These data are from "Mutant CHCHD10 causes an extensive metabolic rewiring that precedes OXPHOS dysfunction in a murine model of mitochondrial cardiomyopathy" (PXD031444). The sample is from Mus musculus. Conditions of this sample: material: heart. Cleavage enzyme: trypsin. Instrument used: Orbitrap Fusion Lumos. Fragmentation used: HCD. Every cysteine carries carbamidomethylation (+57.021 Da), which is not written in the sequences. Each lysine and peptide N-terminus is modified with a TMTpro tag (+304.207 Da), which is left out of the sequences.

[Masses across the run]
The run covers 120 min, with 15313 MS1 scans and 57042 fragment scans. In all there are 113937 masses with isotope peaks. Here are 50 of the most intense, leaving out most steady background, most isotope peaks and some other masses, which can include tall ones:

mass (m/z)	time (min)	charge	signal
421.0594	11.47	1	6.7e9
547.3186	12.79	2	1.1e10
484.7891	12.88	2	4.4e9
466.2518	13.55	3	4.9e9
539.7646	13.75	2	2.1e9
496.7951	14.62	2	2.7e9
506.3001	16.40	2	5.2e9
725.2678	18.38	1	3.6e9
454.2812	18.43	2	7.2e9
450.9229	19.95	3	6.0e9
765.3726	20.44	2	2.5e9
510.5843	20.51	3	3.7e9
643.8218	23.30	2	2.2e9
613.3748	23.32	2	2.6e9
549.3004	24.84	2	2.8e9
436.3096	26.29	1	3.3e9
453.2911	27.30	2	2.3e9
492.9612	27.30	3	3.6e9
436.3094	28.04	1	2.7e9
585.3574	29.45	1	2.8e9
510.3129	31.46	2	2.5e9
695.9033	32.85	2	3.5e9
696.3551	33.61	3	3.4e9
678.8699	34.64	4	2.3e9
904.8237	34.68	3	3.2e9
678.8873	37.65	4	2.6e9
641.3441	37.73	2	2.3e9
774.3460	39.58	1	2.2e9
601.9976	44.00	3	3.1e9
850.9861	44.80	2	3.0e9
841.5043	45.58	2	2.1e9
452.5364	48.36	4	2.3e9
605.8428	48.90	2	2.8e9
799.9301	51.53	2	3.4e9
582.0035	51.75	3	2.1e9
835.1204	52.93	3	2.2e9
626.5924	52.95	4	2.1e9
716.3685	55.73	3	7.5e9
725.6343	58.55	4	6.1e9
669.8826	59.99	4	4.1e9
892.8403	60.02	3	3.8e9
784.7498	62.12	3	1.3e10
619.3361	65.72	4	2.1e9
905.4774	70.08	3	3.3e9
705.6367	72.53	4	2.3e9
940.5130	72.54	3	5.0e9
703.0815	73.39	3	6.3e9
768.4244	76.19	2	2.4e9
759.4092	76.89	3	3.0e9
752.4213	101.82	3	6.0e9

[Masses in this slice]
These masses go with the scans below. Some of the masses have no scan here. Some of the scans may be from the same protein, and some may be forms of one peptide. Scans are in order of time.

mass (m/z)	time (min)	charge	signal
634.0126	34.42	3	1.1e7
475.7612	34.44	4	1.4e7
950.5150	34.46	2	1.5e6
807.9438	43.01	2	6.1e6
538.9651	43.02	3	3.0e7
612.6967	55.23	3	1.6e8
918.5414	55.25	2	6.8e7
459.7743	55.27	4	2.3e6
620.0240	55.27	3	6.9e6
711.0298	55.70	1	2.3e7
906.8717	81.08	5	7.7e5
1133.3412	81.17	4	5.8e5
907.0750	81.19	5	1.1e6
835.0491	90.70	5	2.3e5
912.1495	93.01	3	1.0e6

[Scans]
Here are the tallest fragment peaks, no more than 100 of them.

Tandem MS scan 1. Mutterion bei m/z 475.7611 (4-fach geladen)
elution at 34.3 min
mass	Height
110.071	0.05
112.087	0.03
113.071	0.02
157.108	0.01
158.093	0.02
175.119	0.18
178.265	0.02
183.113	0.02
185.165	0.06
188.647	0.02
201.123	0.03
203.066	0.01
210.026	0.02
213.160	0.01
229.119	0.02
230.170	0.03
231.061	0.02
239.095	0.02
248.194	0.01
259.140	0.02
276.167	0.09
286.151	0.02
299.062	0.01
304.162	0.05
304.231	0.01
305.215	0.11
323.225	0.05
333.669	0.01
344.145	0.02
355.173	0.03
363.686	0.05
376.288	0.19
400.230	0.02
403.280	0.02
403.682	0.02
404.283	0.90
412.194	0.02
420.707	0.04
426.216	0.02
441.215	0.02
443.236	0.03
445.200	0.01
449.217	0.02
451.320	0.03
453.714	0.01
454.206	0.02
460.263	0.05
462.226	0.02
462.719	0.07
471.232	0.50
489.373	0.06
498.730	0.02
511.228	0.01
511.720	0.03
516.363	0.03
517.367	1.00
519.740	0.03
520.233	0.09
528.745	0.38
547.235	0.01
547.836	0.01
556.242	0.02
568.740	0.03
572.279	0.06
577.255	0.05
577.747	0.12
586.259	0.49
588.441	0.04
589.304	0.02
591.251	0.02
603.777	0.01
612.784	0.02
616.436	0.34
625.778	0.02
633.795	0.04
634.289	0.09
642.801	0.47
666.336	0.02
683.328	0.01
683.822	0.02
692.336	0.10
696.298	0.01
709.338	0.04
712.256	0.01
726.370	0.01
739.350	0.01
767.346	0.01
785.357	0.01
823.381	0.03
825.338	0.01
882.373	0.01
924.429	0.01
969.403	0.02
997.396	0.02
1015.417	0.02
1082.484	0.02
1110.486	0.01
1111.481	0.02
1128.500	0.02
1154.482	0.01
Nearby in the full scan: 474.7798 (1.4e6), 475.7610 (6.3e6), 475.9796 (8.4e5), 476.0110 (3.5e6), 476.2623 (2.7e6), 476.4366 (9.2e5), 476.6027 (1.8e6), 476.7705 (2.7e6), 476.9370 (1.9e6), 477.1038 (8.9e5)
Annotated peaks:
y1 +R: 175.12
y2 +E: 304.16
y3 +R: 460.26
y4 +E: 589.30
y5 +H: 726.37
y5^2: 363.69
y6^2 +N: 420.71
y7^2 +T: 471.23
y8^2 +D: 528.75
y9^2 +D: 586.26
y10^2 +L: 642.80
y11^2 +V: 692.34
b1 +V: 404.28
b2 +L: 517.37
b3 +V: 616.44
y1-18: 157.11
y1-17: 158.09
y2-18: 286.15
y3-17: 443.24
y4-17: 572.28
y5-17: 709.34
y5-17^2: 355.17
y6-17: 823.38
y6-17^2: 412.19
y7-17: 924.43
y7-18^2: 462.23
y7-17^2: 462.72
y8-18^2: 519.74
y8-17^2: 520.23
y9-17: 1154.48
y9-18^2: 577.26
y9-17^2: 577.75
y10-18^2: 633.80
y10-17^2: 634.29
y11-18^2: 683.33
y11-17^2: 683.82
a1: 376.29
a2: 489.37
a3: 588.44
int LV-28: 185.17
int LD-28: 201.12
int DD-28: 203.07
int LV: 213.16
int LD: 229.12
int DD: 231.06
int LDD: 344.15
imm H: 110.07
imm R-17: 112.09
whole tag: 305.22
Call: VLVLDDTNHERER
Assignment confidence: secure
From: 2',3'-cyclic-nucleotide 3'-phosphodiesterase (Cnp, P16330)

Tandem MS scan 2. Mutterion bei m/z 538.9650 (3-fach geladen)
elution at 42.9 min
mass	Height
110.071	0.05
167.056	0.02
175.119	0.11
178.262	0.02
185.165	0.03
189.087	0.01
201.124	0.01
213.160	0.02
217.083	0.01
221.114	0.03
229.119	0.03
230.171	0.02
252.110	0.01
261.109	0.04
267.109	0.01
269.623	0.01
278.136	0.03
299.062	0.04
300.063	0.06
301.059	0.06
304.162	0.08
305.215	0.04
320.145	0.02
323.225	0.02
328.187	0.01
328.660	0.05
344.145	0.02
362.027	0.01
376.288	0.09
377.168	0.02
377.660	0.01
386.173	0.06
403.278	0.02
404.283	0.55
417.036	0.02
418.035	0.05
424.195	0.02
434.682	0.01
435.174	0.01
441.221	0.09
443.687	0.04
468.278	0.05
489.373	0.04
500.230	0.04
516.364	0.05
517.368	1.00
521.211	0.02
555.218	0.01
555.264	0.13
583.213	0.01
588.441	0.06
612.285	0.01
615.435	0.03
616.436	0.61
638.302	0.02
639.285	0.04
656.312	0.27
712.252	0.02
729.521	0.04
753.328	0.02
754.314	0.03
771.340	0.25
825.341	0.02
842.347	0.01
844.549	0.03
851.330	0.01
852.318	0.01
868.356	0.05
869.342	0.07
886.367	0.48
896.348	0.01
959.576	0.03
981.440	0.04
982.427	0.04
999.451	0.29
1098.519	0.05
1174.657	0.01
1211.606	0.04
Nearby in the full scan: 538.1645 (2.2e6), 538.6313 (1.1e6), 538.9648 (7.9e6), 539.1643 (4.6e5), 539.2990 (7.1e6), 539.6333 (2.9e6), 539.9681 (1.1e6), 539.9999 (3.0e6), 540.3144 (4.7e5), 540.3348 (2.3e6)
Compared with scan 1, this peptide measures about 285.14 Da lighter. Shared peaks include scan 1's b1, b2, b3, y1 and y2. Shifted by that mass, divided by the ion's charge: scan 1's y5 to 441.22 (y3 here), y5^2 to 221.11 (y3^2 here), y6^2 to 278.14 (y4^2 here), y7^2 to 328.66 (y5^2 here), y8^2 to 386.17 (y6^2 here).
Annotated peaks:
y1 +R: 175.12
y2 +E: 304.16
y3 +H: 441.22
y3^2: 221.11
y4 +N: 555.26
y4^2: 278.14
y5 +T: 656.31
y5^2: 328.66
y6 +D: 771.34
y6^2: 386.17
y7 +D: 886.37
y7^2: 443.69
y8 +L: 999.45
y8^2: 500.23
y9 +V: 1098.52
y10 +L: 1211.61
b1 +V: 404.28
b2 +L: 517.37
b3 +V: 616.44
b4 +L: 729.52
b5 +D: 844.55
b6 +D: 959.58
b8 +TN: 1174.66
y3-17: 424.20
y4-17^2: 269.62
y5-18: 638.30
y5-17: 639.29
y5-17^2: 320.15
y6-18: 753.33
y6-17: 754.31
y6-18^2: 377.17
y6-17^2: 377.66
y7-18: 868.36
y7-17: 869.34
y7-18^2: 434.68
y7-17^2: 435.17
y8-18: 981.44
y8-17: 982.43
a1: 376.29
a2: 489.37
a3: 588.44
int LV-28: 185.17
int DT-28: 189.09
int LD-28: 201.12
int LV: 213.16
int DT: 217.08
int LD: 229.12
int NH: 252.11
int HE: 267.11
int VLD: 328.19
int LDD: 344.15
imm H: 110.07
whole tag: 305.22
Call: VLVLDDTNHER
Assignment confidence: secure
From: 2',3'-cyclic-nucleotide 3'-phosphodiesterase (Cnp, P16330)

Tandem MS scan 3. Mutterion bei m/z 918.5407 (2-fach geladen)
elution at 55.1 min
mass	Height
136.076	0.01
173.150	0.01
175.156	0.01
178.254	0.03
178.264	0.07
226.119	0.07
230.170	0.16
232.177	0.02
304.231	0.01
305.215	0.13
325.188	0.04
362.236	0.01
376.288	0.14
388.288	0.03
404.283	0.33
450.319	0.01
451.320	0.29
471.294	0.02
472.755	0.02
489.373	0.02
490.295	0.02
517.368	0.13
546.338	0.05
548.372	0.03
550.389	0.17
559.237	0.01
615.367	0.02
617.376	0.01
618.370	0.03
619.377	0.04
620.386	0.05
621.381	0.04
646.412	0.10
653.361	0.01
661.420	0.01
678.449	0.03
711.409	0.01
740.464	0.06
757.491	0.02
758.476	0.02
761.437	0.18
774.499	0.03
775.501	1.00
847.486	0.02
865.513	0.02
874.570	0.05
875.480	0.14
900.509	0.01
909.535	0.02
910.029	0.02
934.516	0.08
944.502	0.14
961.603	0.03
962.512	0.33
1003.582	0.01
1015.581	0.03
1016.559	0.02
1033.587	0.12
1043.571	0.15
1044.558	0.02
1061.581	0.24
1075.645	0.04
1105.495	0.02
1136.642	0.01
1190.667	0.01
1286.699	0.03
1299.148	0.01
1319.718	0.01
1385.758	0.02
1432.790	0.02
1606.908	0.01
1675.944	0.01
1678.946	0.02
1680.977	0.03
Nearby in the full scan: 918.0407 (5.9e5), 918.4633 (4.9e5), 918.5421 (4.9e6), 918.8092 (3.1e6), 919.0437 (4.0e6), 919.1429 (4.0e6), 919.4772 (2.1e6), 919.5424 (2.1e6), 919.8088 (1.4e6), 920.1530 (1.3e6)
Annotated peaks:
y1 +K: 451.32
y2 +V: 550.39
y3 +Q: 678.45
y4 +P: 775.50
y5 +V: 874.57
y6 +S: 961.60
y7 +N: 1075.65
y8 +D: 1190.67
y9 +E: 1319.72
y10 +L: 1432.79
b1 +V: 404.28
b2 +L: 517.37
b3 +E: 646.41
b4 +D: 761.44
b5 +N: 875.48
b6 +S: 962.51
b7 +V: 1061.58
b9 +PQ: 1286.70
b10 +V: 1385.76
y3-17: 661.42
y4-18: 757.49
y4-17: 758.48
b6-18: 944.50
b7-18: 1043.57
b7-17: 1044.56
a1: 376.29
a2: 489.37
a5: 847.49
a6: 934.52
a7: 1033.59
p-18^2: 909.54
p-17^2: 910.03
int PQ: 226.12
int VPQ: 325.19
whole tag: 305.22
Call: VLEDNSVPQVK
Assignment confidence: secure
From: Pyruvate dehydrogenase E1 component subunit beta, mitochondrial (Pdhb, Q9D051)

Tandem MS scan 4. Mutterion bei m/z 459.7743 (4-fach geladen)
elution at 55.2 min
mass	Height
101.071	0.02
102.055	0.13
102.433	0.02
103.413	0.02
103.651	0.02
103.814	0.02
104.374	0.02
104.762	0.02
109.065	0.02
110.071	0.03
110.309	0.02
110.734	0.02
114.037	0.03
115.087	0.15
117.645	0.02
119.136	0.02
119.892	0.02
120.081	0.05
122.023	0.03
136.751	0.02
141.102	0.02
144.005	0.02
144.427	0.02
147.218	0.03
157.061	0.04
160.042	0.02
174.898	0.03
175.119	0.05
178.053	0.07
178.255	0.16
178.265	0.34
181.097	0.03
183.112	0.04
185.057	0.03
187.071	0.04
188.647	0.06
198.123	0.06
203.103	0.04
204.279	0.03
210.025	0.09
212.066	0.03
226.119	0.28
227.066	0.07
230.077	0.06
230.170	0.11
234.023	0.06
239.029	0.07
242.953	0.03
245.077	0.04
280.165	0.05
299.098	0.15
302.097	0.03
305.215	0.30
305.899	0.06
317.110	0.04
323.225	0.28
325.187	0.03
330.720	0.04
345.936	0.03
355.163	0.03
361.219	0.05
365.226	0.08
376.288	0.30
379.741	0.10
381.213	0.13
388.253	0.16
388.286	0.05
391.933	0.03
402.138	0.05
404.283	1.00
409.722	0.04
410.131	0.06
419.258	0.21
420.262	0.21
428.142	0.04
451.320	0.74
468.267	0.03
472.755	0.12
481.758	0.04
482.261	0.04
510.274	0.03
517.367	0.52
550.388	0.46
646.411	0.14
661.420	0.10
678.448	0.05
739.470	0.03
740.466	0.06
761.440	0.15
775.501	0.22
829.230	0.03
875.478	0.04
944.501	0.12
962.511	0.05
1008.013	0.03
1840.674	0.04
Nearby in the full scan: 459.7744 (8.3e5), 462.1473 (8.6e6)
Same neutral mass as scan 3, at another charge and at about the same time. Recurring here: that scan's b3, b4, b5, b6, y1, y2, y3 and y4.
Annotated peaks:
y1 +K: 451.32
y2 +V: 550.39
y3 +Q: 678.45
y4 +P: 775.50
y4^2: 388.25
b1 +V: 404.28
b2 +L: 517.37
b3 +E: 646.41
b4 +D: 761.44
b5 +N: 875.48
b6 +S: 962.51
y3-17: 661.42
y4-17^2: 379.74
b6-18: 944.50
a1: 376.29
int PQ-28: 198.12
int PQ: 226.12
int ED-18: 227.07
int DN: 230.08
int ED: 245.08
int DNS-18: 299.10
int DNS: 317.11
int VPQ: 325.19
imm Q: 101.07
imm E: 102.06
whole tag: 305.22
Call: VLEDNSVPQVK
Assignment confidence: secure
From: Pyruvate dehydrogenase E1 component subunit beta, mitochondrial (Pdhb, Q9D051)

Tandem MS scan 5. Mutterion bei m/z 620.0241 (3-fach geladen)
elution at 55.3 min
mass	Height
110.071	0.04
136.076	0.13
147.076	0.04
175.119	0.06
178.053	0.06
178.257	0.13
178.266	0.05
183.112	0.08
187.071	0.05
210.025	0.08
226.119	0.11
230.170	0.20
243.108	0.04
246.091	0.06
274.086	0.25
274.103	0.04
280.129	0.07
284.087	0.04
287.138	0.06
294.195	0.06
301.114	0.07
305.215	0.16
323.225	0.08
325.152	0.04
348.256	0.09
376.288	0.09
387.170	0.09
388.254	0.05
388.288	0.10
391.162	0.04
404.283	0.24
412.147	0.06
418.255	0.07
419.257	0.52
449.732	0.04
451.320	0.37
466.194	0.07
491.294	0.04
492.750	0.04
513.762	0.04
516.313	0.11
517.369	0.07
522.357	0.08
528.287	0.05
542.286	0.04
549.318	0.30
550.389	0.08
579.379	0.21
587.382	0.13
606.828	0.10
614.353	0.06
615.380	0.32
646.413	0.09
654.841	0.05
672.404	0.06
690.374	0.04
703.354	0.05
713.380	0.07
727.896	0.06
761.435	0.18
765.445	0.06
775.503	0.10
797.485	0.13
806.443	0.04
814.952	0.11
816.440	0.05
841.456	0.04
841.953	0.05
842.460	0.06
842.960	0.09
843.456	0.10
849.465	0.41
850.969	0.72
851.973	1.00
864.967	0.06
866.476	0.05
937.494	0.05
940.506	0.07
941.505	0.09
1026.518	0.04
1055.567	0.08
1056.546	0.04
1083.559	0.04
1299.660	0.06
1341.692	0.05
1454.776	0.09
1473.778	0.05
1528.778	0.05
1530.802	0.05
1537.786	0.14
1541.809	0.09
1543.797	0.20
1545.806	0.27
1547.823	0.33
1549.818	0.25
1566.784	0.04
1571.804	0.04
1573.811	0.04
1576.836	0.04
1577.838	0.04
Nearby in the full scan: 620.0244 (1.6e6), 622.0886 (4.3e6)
Annotated peaks: no assignments
Call: no peptide assigned

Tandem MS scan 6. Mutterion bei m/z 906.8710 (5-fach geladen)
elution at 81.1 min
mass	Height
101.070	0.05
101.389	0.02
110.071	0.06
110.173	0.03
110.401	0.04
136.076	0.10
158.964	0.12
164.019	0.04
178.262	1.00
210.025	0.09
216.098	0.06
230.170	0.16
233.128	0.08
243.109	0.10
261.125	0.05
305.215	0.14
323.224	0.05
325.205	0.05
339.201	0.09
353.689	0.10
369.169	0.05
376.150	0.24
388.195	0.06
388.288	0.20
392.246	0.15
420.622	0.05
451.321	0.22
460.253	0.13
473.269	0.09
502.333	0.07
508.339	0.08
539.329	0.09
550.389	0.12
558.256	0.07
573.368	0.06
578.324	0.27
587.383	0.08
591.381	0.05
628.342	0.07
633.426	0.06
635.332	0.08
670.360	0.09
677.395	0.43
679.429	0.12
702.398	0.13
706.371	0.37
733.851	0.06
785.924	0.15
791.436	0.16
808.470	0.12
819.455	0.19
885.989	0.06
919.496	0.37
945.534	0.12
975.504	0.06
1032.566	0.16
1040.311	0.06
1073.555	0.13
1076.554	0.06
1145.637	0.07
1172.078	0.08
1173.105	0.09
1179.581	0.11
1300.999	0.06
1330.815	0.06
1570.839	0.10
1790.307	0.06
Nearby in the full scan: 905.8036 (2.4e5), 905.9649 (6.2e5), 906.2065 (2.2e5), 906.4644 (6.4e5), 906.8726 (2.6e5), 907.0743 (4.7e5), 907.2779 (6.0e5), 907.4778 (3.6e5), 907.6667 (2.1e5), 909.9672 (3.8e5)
Annotated peaks:
y1 +K: 451.32
y2 +V: 550.39
y3 +E: 679.43
y4 +E: 808.47
y5 +H: 945.53
y5^2: 473.27
y6 +S: 1032.57
y11: 1570.84
y11^2: 785.92
y13^2 +VT: 885.99
y16^2 +PYD: 1073.56
b1 +S: 392.25
b2 +W: 578.32
b3 +V: 677.40
b4 +N: 791.44
b5 +Q: 919.50
b7 +ME: 1179.58
int PYD: 376.15
int ASK-18: 573.37
int ASK: 591.38
int SKL: 633.43
imm Q: 101.07
imm H: 110.07
imm Y: 136.08
whole tag: 305.22
Call: SWVNQMESQTGEASKLPYDVTPEQALSHEEVK
Assignment confidence: secure
From: Ras GTPase-activating-like protein IQGAP1 (Iqgap1, Q9JKF1)

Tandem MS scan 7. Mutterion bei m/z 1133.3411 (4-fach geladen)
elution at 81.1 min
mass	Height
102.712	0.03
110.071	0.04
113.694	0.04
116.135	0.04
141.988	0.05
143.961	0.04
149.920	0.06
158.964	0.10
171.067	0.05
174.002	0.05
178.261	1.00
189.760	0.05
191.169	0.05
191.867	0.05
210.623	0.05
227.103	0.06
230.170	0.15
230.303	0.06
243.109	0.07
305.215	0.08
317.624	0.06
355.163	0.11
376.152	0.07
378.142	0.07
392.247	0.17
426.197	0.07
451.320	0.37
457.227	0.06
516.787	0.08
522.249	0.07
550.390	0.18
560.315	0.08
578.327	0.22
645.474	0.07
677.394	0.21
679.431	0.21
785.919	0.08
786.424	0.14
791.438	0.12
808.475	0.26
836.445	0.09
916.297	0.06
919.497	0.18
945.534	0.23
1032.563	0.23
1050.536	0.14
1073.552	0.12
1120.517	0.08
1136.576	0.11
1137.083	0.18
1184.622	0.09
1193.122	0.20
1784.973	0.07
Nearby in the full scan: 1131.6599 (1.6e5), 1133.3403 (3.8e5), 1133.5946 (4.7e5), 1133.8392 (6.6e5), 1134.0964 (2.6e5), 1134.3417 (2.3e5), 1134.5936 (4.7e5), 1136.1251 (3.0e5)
The same neutral mass as scan 6, in a different charge state and at about the same time. The peaks in common include scan 6's y1, y2, y3, y4, y5, y6, y11^2 and y16^2.
Annotated peaks:
y1 +K: 451.32
y2 +V: 550.39
y3 +E: 679.43
y4 +E: 808.48
y5 +H: 945.53
y6 +S: 1032.56
y6^2: 516.79
y11^2: 785.92
y12^2 +T: 836.45
y16^2: 1073.55
b1 +S: 392.25
b2 +W: 578.33
b3 +V: 677.39
b4 +N: 791.44
b5 +Q: 919.50
b6 +M: 1050.54
b15^2: 1136.58
b16^2 +L: 1193.12
b2-18: 560.32
int PE: 227.10
int NQ: 243.11
int PEQ: 355.16
int PYD: 376.15
int PEQA: 426.20
imm H: 110.07
whole tag: 305.22
y11^2+i: 786.42
b15^2+i: 1137.08
Call: SWVNQMESQTGEASKLPYDVTPEQALSHEEVK
Assignment confidence: secure
From: Ras GTPase-activating-like protein IQGAP1 (Iqgap1, Q9JKF1)

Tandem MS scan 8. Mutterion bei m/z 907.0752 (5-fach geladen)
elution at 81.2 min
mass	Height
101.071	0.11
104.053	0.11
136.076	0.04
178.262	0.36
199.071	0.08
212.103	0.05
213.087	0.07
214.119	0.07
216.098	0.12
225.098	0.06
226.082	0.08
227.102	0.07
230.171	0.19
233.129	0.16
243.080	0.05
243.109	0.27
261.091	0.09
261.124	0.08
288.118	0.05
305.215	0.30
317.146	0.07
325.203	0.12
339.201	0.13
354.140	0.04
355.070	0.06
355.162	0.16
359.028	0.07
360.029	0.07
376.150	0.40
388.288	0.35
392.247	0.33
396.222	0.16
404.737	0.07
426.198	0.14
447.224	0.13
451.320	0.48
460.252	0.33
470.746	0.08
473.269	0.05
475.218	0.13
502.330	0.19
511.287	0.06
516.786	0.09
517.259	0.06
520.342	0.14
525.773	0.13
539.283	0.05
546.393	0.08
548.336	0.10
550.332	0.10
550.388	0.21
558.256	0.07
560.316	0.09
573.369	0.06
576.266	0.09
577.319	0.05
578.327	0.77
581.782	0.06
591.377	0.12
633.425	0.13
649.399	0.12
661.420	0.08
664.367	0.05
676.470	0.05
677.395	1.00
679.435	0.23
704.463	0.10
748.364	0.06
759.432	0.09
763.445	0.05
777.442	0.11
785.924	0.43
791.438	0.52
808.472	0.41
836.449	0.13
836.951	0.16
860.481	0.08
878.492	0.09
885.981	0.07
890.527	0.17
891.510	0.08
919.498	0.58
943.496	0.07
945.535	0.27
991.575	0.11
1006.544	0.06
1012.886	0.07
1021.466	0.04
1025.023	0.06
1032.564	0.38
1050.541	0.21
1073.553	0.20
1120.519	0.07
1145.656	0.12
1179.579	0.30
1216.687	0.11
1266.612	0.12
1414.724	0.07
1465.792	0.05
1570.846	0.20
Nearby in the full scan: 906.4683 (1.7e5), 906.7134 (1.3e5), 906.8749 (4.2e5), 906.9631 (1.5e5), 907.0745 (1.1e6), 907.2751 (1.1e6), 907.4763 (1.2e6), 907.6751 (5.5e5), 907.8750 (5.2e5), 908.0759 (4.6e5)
Annotated peaks:
y1 +K: 451.32
y2 +V: 550.39
y3 +E: 679.44
y4 +E: 808.47
y4^2: 404.74
y5 +H: 945.54
y5^2: 473.27
y6 +S: 1032.56
y6^2: 516.79
y7 +L: 1145.66
y8 +A: 1216.69
y11 +PEQ: 1570.85
y11^2: 785.92
y12^2 +T: 836.45
y13^2 +V: 885.98
y14^2 +D: 943.50
y15^2 +Y: 1025.02
y16^2 +P: 1073.55
b1 +S: 392.25
b2 +W: 578.33
b3 +V: 677.40
b4 +N: 791.44
b5 +Q: 919.50
b6 +M: 1050.54
b7 +E: 1179.58
b8 +S: 1266.61
y3-18: 661.42
y9-17^2: 664.37
b2-18: 560.32
a2: 550.33
a3: 649.40
a4: 763.45
int VN: 214.12
int SQ: 216.10
int SH: 225.10
int PE: 227.10
int PY-28: 233.13
int ME-18: 243.08
int NQ: 243.11
int ME: 261.09
int PY: 261.12
int TGE: 288.12
int SQT: 317.15
int SHE: 354.14
int PEQ: 355.16
int PYD: 376.15
int PEQA: 426.20
int PYDV: 475.22
int SK-18: 502.33
int SK: 520.34
int PEQAL: 539.28
int KL: 546.39
int ASK-18: 573.37
int PYDVT: 576.27
int ASK: 591.38
int SKL: 633.43
int ASKL: 704.46
imm Q: 101.07
imm M: 104.05
imm Y: 136.08
whole tag: 305.22
y12^2+i: 836.95
Call: SWVNQMESQTGEASKLPYDVTPEQALSHEEVK with an M+1 precursor
Assignment confidence: secure
From: Ras GTPase-activating-like protein IQGAP1 (Iqgap1, Q9JKF1)

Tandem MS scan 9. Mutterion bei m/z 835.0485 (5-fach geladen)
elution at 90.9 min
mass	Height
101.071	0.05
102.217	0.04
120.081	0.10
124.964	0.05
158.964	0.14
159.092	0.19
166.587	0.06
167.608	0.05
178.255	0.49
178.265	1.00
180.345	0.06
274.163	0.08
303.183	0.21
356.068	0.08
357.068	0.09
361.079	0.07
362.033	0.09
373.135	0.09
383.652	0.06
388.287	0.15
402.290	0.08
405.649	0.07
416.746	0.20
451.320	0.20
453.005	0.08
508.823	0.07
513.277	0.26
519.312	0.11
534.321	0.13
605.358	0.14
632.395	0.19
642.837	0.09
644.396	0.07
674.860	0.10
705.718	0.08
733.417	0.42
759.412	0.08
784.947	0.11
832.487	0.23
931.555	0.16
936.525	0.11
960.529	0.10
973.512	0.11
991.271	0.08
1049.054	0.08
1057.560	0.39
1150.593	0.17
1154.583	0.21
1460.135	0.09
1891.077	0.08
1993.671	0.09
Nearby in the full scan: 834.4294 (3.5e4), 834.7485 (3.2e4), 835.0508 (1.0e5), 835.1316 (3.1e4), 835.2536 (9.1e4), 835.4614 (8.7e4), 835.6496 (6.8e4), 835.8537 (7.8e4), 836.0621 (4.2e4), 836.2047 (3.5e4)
Annotated peaks:
y5: 513.28
y12: 1154.58
y18^2: 1057.56
y19^2 +W: 1150.59
b3 +TAG: 534.32
b4 +A: 605.36
b5 +Q: 733.42
b6 +V: 832.49
b7 +V: 931.56
y13-18^2: 784.95
y18-17^2: 1049.05
int DQE: 373.14
int PSDLDK: 960.53
imm Q: 101.07
imm W: 159.09
Call: TAGAQVVLTDQELQLWPSDLDKPSASEGLPPGSR
Assignment confidence: probable
From: 2',3'-cyclic-nucleotide 3'-phosphodiesterase (Cnp, P16330)

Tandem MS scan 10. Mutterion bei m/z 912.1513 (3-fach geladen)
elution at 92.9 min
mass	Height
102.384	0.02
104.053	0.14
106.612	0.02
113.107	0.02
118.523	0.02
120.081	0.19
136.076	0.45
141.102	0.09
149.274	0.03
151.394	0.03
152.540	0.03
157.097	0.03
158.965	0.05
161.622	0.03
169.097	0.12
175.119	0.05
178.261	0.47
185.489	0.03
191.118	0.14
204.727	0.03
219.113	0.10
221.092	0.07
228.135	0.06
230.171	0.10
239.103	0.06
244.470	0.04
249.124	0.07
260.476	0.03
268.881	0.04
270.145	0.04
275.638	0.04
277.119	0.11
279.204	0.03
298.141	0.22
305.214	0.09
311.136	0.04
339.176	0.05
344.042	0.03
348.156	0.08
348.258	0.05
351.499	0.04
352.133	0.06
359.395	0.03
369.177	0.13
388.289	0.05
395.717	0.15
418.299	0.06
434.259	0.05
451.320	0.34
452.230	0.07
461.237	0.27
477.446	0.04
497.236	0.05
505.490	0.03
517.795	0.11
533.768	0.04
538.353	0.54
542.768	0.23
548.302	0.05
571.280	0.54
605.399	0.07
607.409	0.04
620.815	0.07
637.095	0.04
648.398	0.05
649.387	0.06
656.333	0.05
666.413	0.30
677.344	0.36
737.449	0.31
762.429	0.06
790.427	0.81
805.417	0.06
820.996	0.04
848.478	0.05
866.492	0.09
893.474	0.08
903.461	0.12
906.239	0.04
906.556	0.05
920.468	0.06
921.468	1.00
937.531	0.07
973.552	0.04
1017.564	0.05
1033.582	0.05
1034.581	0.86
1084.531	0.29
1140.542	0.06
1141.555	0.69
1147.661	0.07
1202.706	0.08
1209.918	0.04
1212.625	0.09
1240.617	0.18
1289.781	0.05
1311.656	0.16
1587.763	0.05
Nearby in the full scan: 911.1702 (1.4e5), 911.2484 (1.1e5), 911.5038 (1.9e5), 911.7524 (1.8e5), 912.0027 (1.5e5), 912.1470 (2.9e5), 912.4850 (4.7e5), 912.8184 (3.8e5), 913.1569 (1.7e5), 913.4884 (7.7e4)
Annotated peaks:
y1 +K: 451.32
y2 +S: 538.35
y3 +Q: 666.41
y4 +A: 737.45
y5 +E: 866.49
y6 +A: 937.53
y7 +P: 1034.58
y7^2: 517.80
y8 +L: 1147.66
b1 +E: 434.26
b2 +N: 548.30
b3 +E: 677.34
b4 +L: 790.43
b5 +M: 921.47
b6 +Y: 1084.53
b7 +G: 1141.56
b8 +V: 1240.62
b9 +A: 1311.66
b11 +FE: 1587.76
y3-18: 648.40
y3-17: 649.39
y5-18: 848.48
y7-17: 1017.56
b5-18: 903.46
a4: 762.43
a5: 893.47
a8: 1212.63
int PA-28: 141.10
int GV: 157.10
int PA: 169.10
int AF-28: 191.12
int AF: 219.11
int YG: 221.09
int GVA: 228.14
int FE-28: 249.12
int FE: 277.12
int PAE: 298.14
int AFE: 348.16
int MYG: 352.13
int PAEA: 369.18
int AFEL: 461.24
int PAEAQ: 497.24
imm M: 104.05
imm F: 120.08
imm Y: 136.08
whole tag: 305.21
Call: ENELMYGVAFELPAEAQSK
Assignment confidence: secure
From: Pyruvate dehydrogenase E1 component subunit beta, mitochondrial (Pdhb, Q9D051)

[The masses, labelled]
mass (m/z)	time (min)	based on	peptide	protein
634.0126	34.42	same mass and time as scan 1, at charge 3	VLVLDDTNHERER	Cnp
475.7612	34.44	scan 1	VLVLDDTNHERER	Cnp
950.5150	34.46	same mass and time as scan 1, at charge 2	VLVLDDTNHERER	Cnp
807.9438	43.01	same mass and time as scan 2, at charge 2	VLVLDDTNHER	Cnp
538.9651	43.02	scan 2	VLVLDDTNHER	Cnp
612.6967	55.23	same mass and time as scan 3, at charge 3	VLEDNSVPQVK	Pdhb
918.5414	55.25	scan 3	VLEDNSVPQVK	Pdhb
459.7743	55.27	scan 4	VLEDNSVPQVK	Pdhb
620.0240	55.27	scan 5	not assigned	-
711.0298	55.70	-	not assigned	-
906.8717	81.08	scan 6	SWVNQMESQTGEASKLPYDVTPEQALSHEEVK	Iqgap1
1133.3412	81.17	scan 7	SWVNQMESQTGEASKLPYDVTPEQALSHEEVK	Iqgap1
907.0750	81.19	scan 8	SWVNQMESQTGEASKLPYDVTPEQALSHEEVK with an M+1 precursor	Iqgap1
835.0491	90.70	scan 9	TAGAQVVLTDQELQLWPSDLDKPSASEGLPPGSR	Cnp
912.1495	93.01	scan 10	ENELMYGVAFELPAEAQSK	Pdhb

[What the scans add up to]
- Scans 1, 2 and 9: 3 peptides of 2',3'-cyclic-nucleotide 3'-phosphodiesterase (Cnp, P16330). These scans cover residues 117-129 and 294-327 of its 420 residues.
- Scans 3, 4 and 10: 2 peptides of Pyruvate dehydrogenase E1 component subunit beta, mitochondrial (Pdhb, Q9D051). These scans cover residues 201-219 and 337-347 of its 359 residues.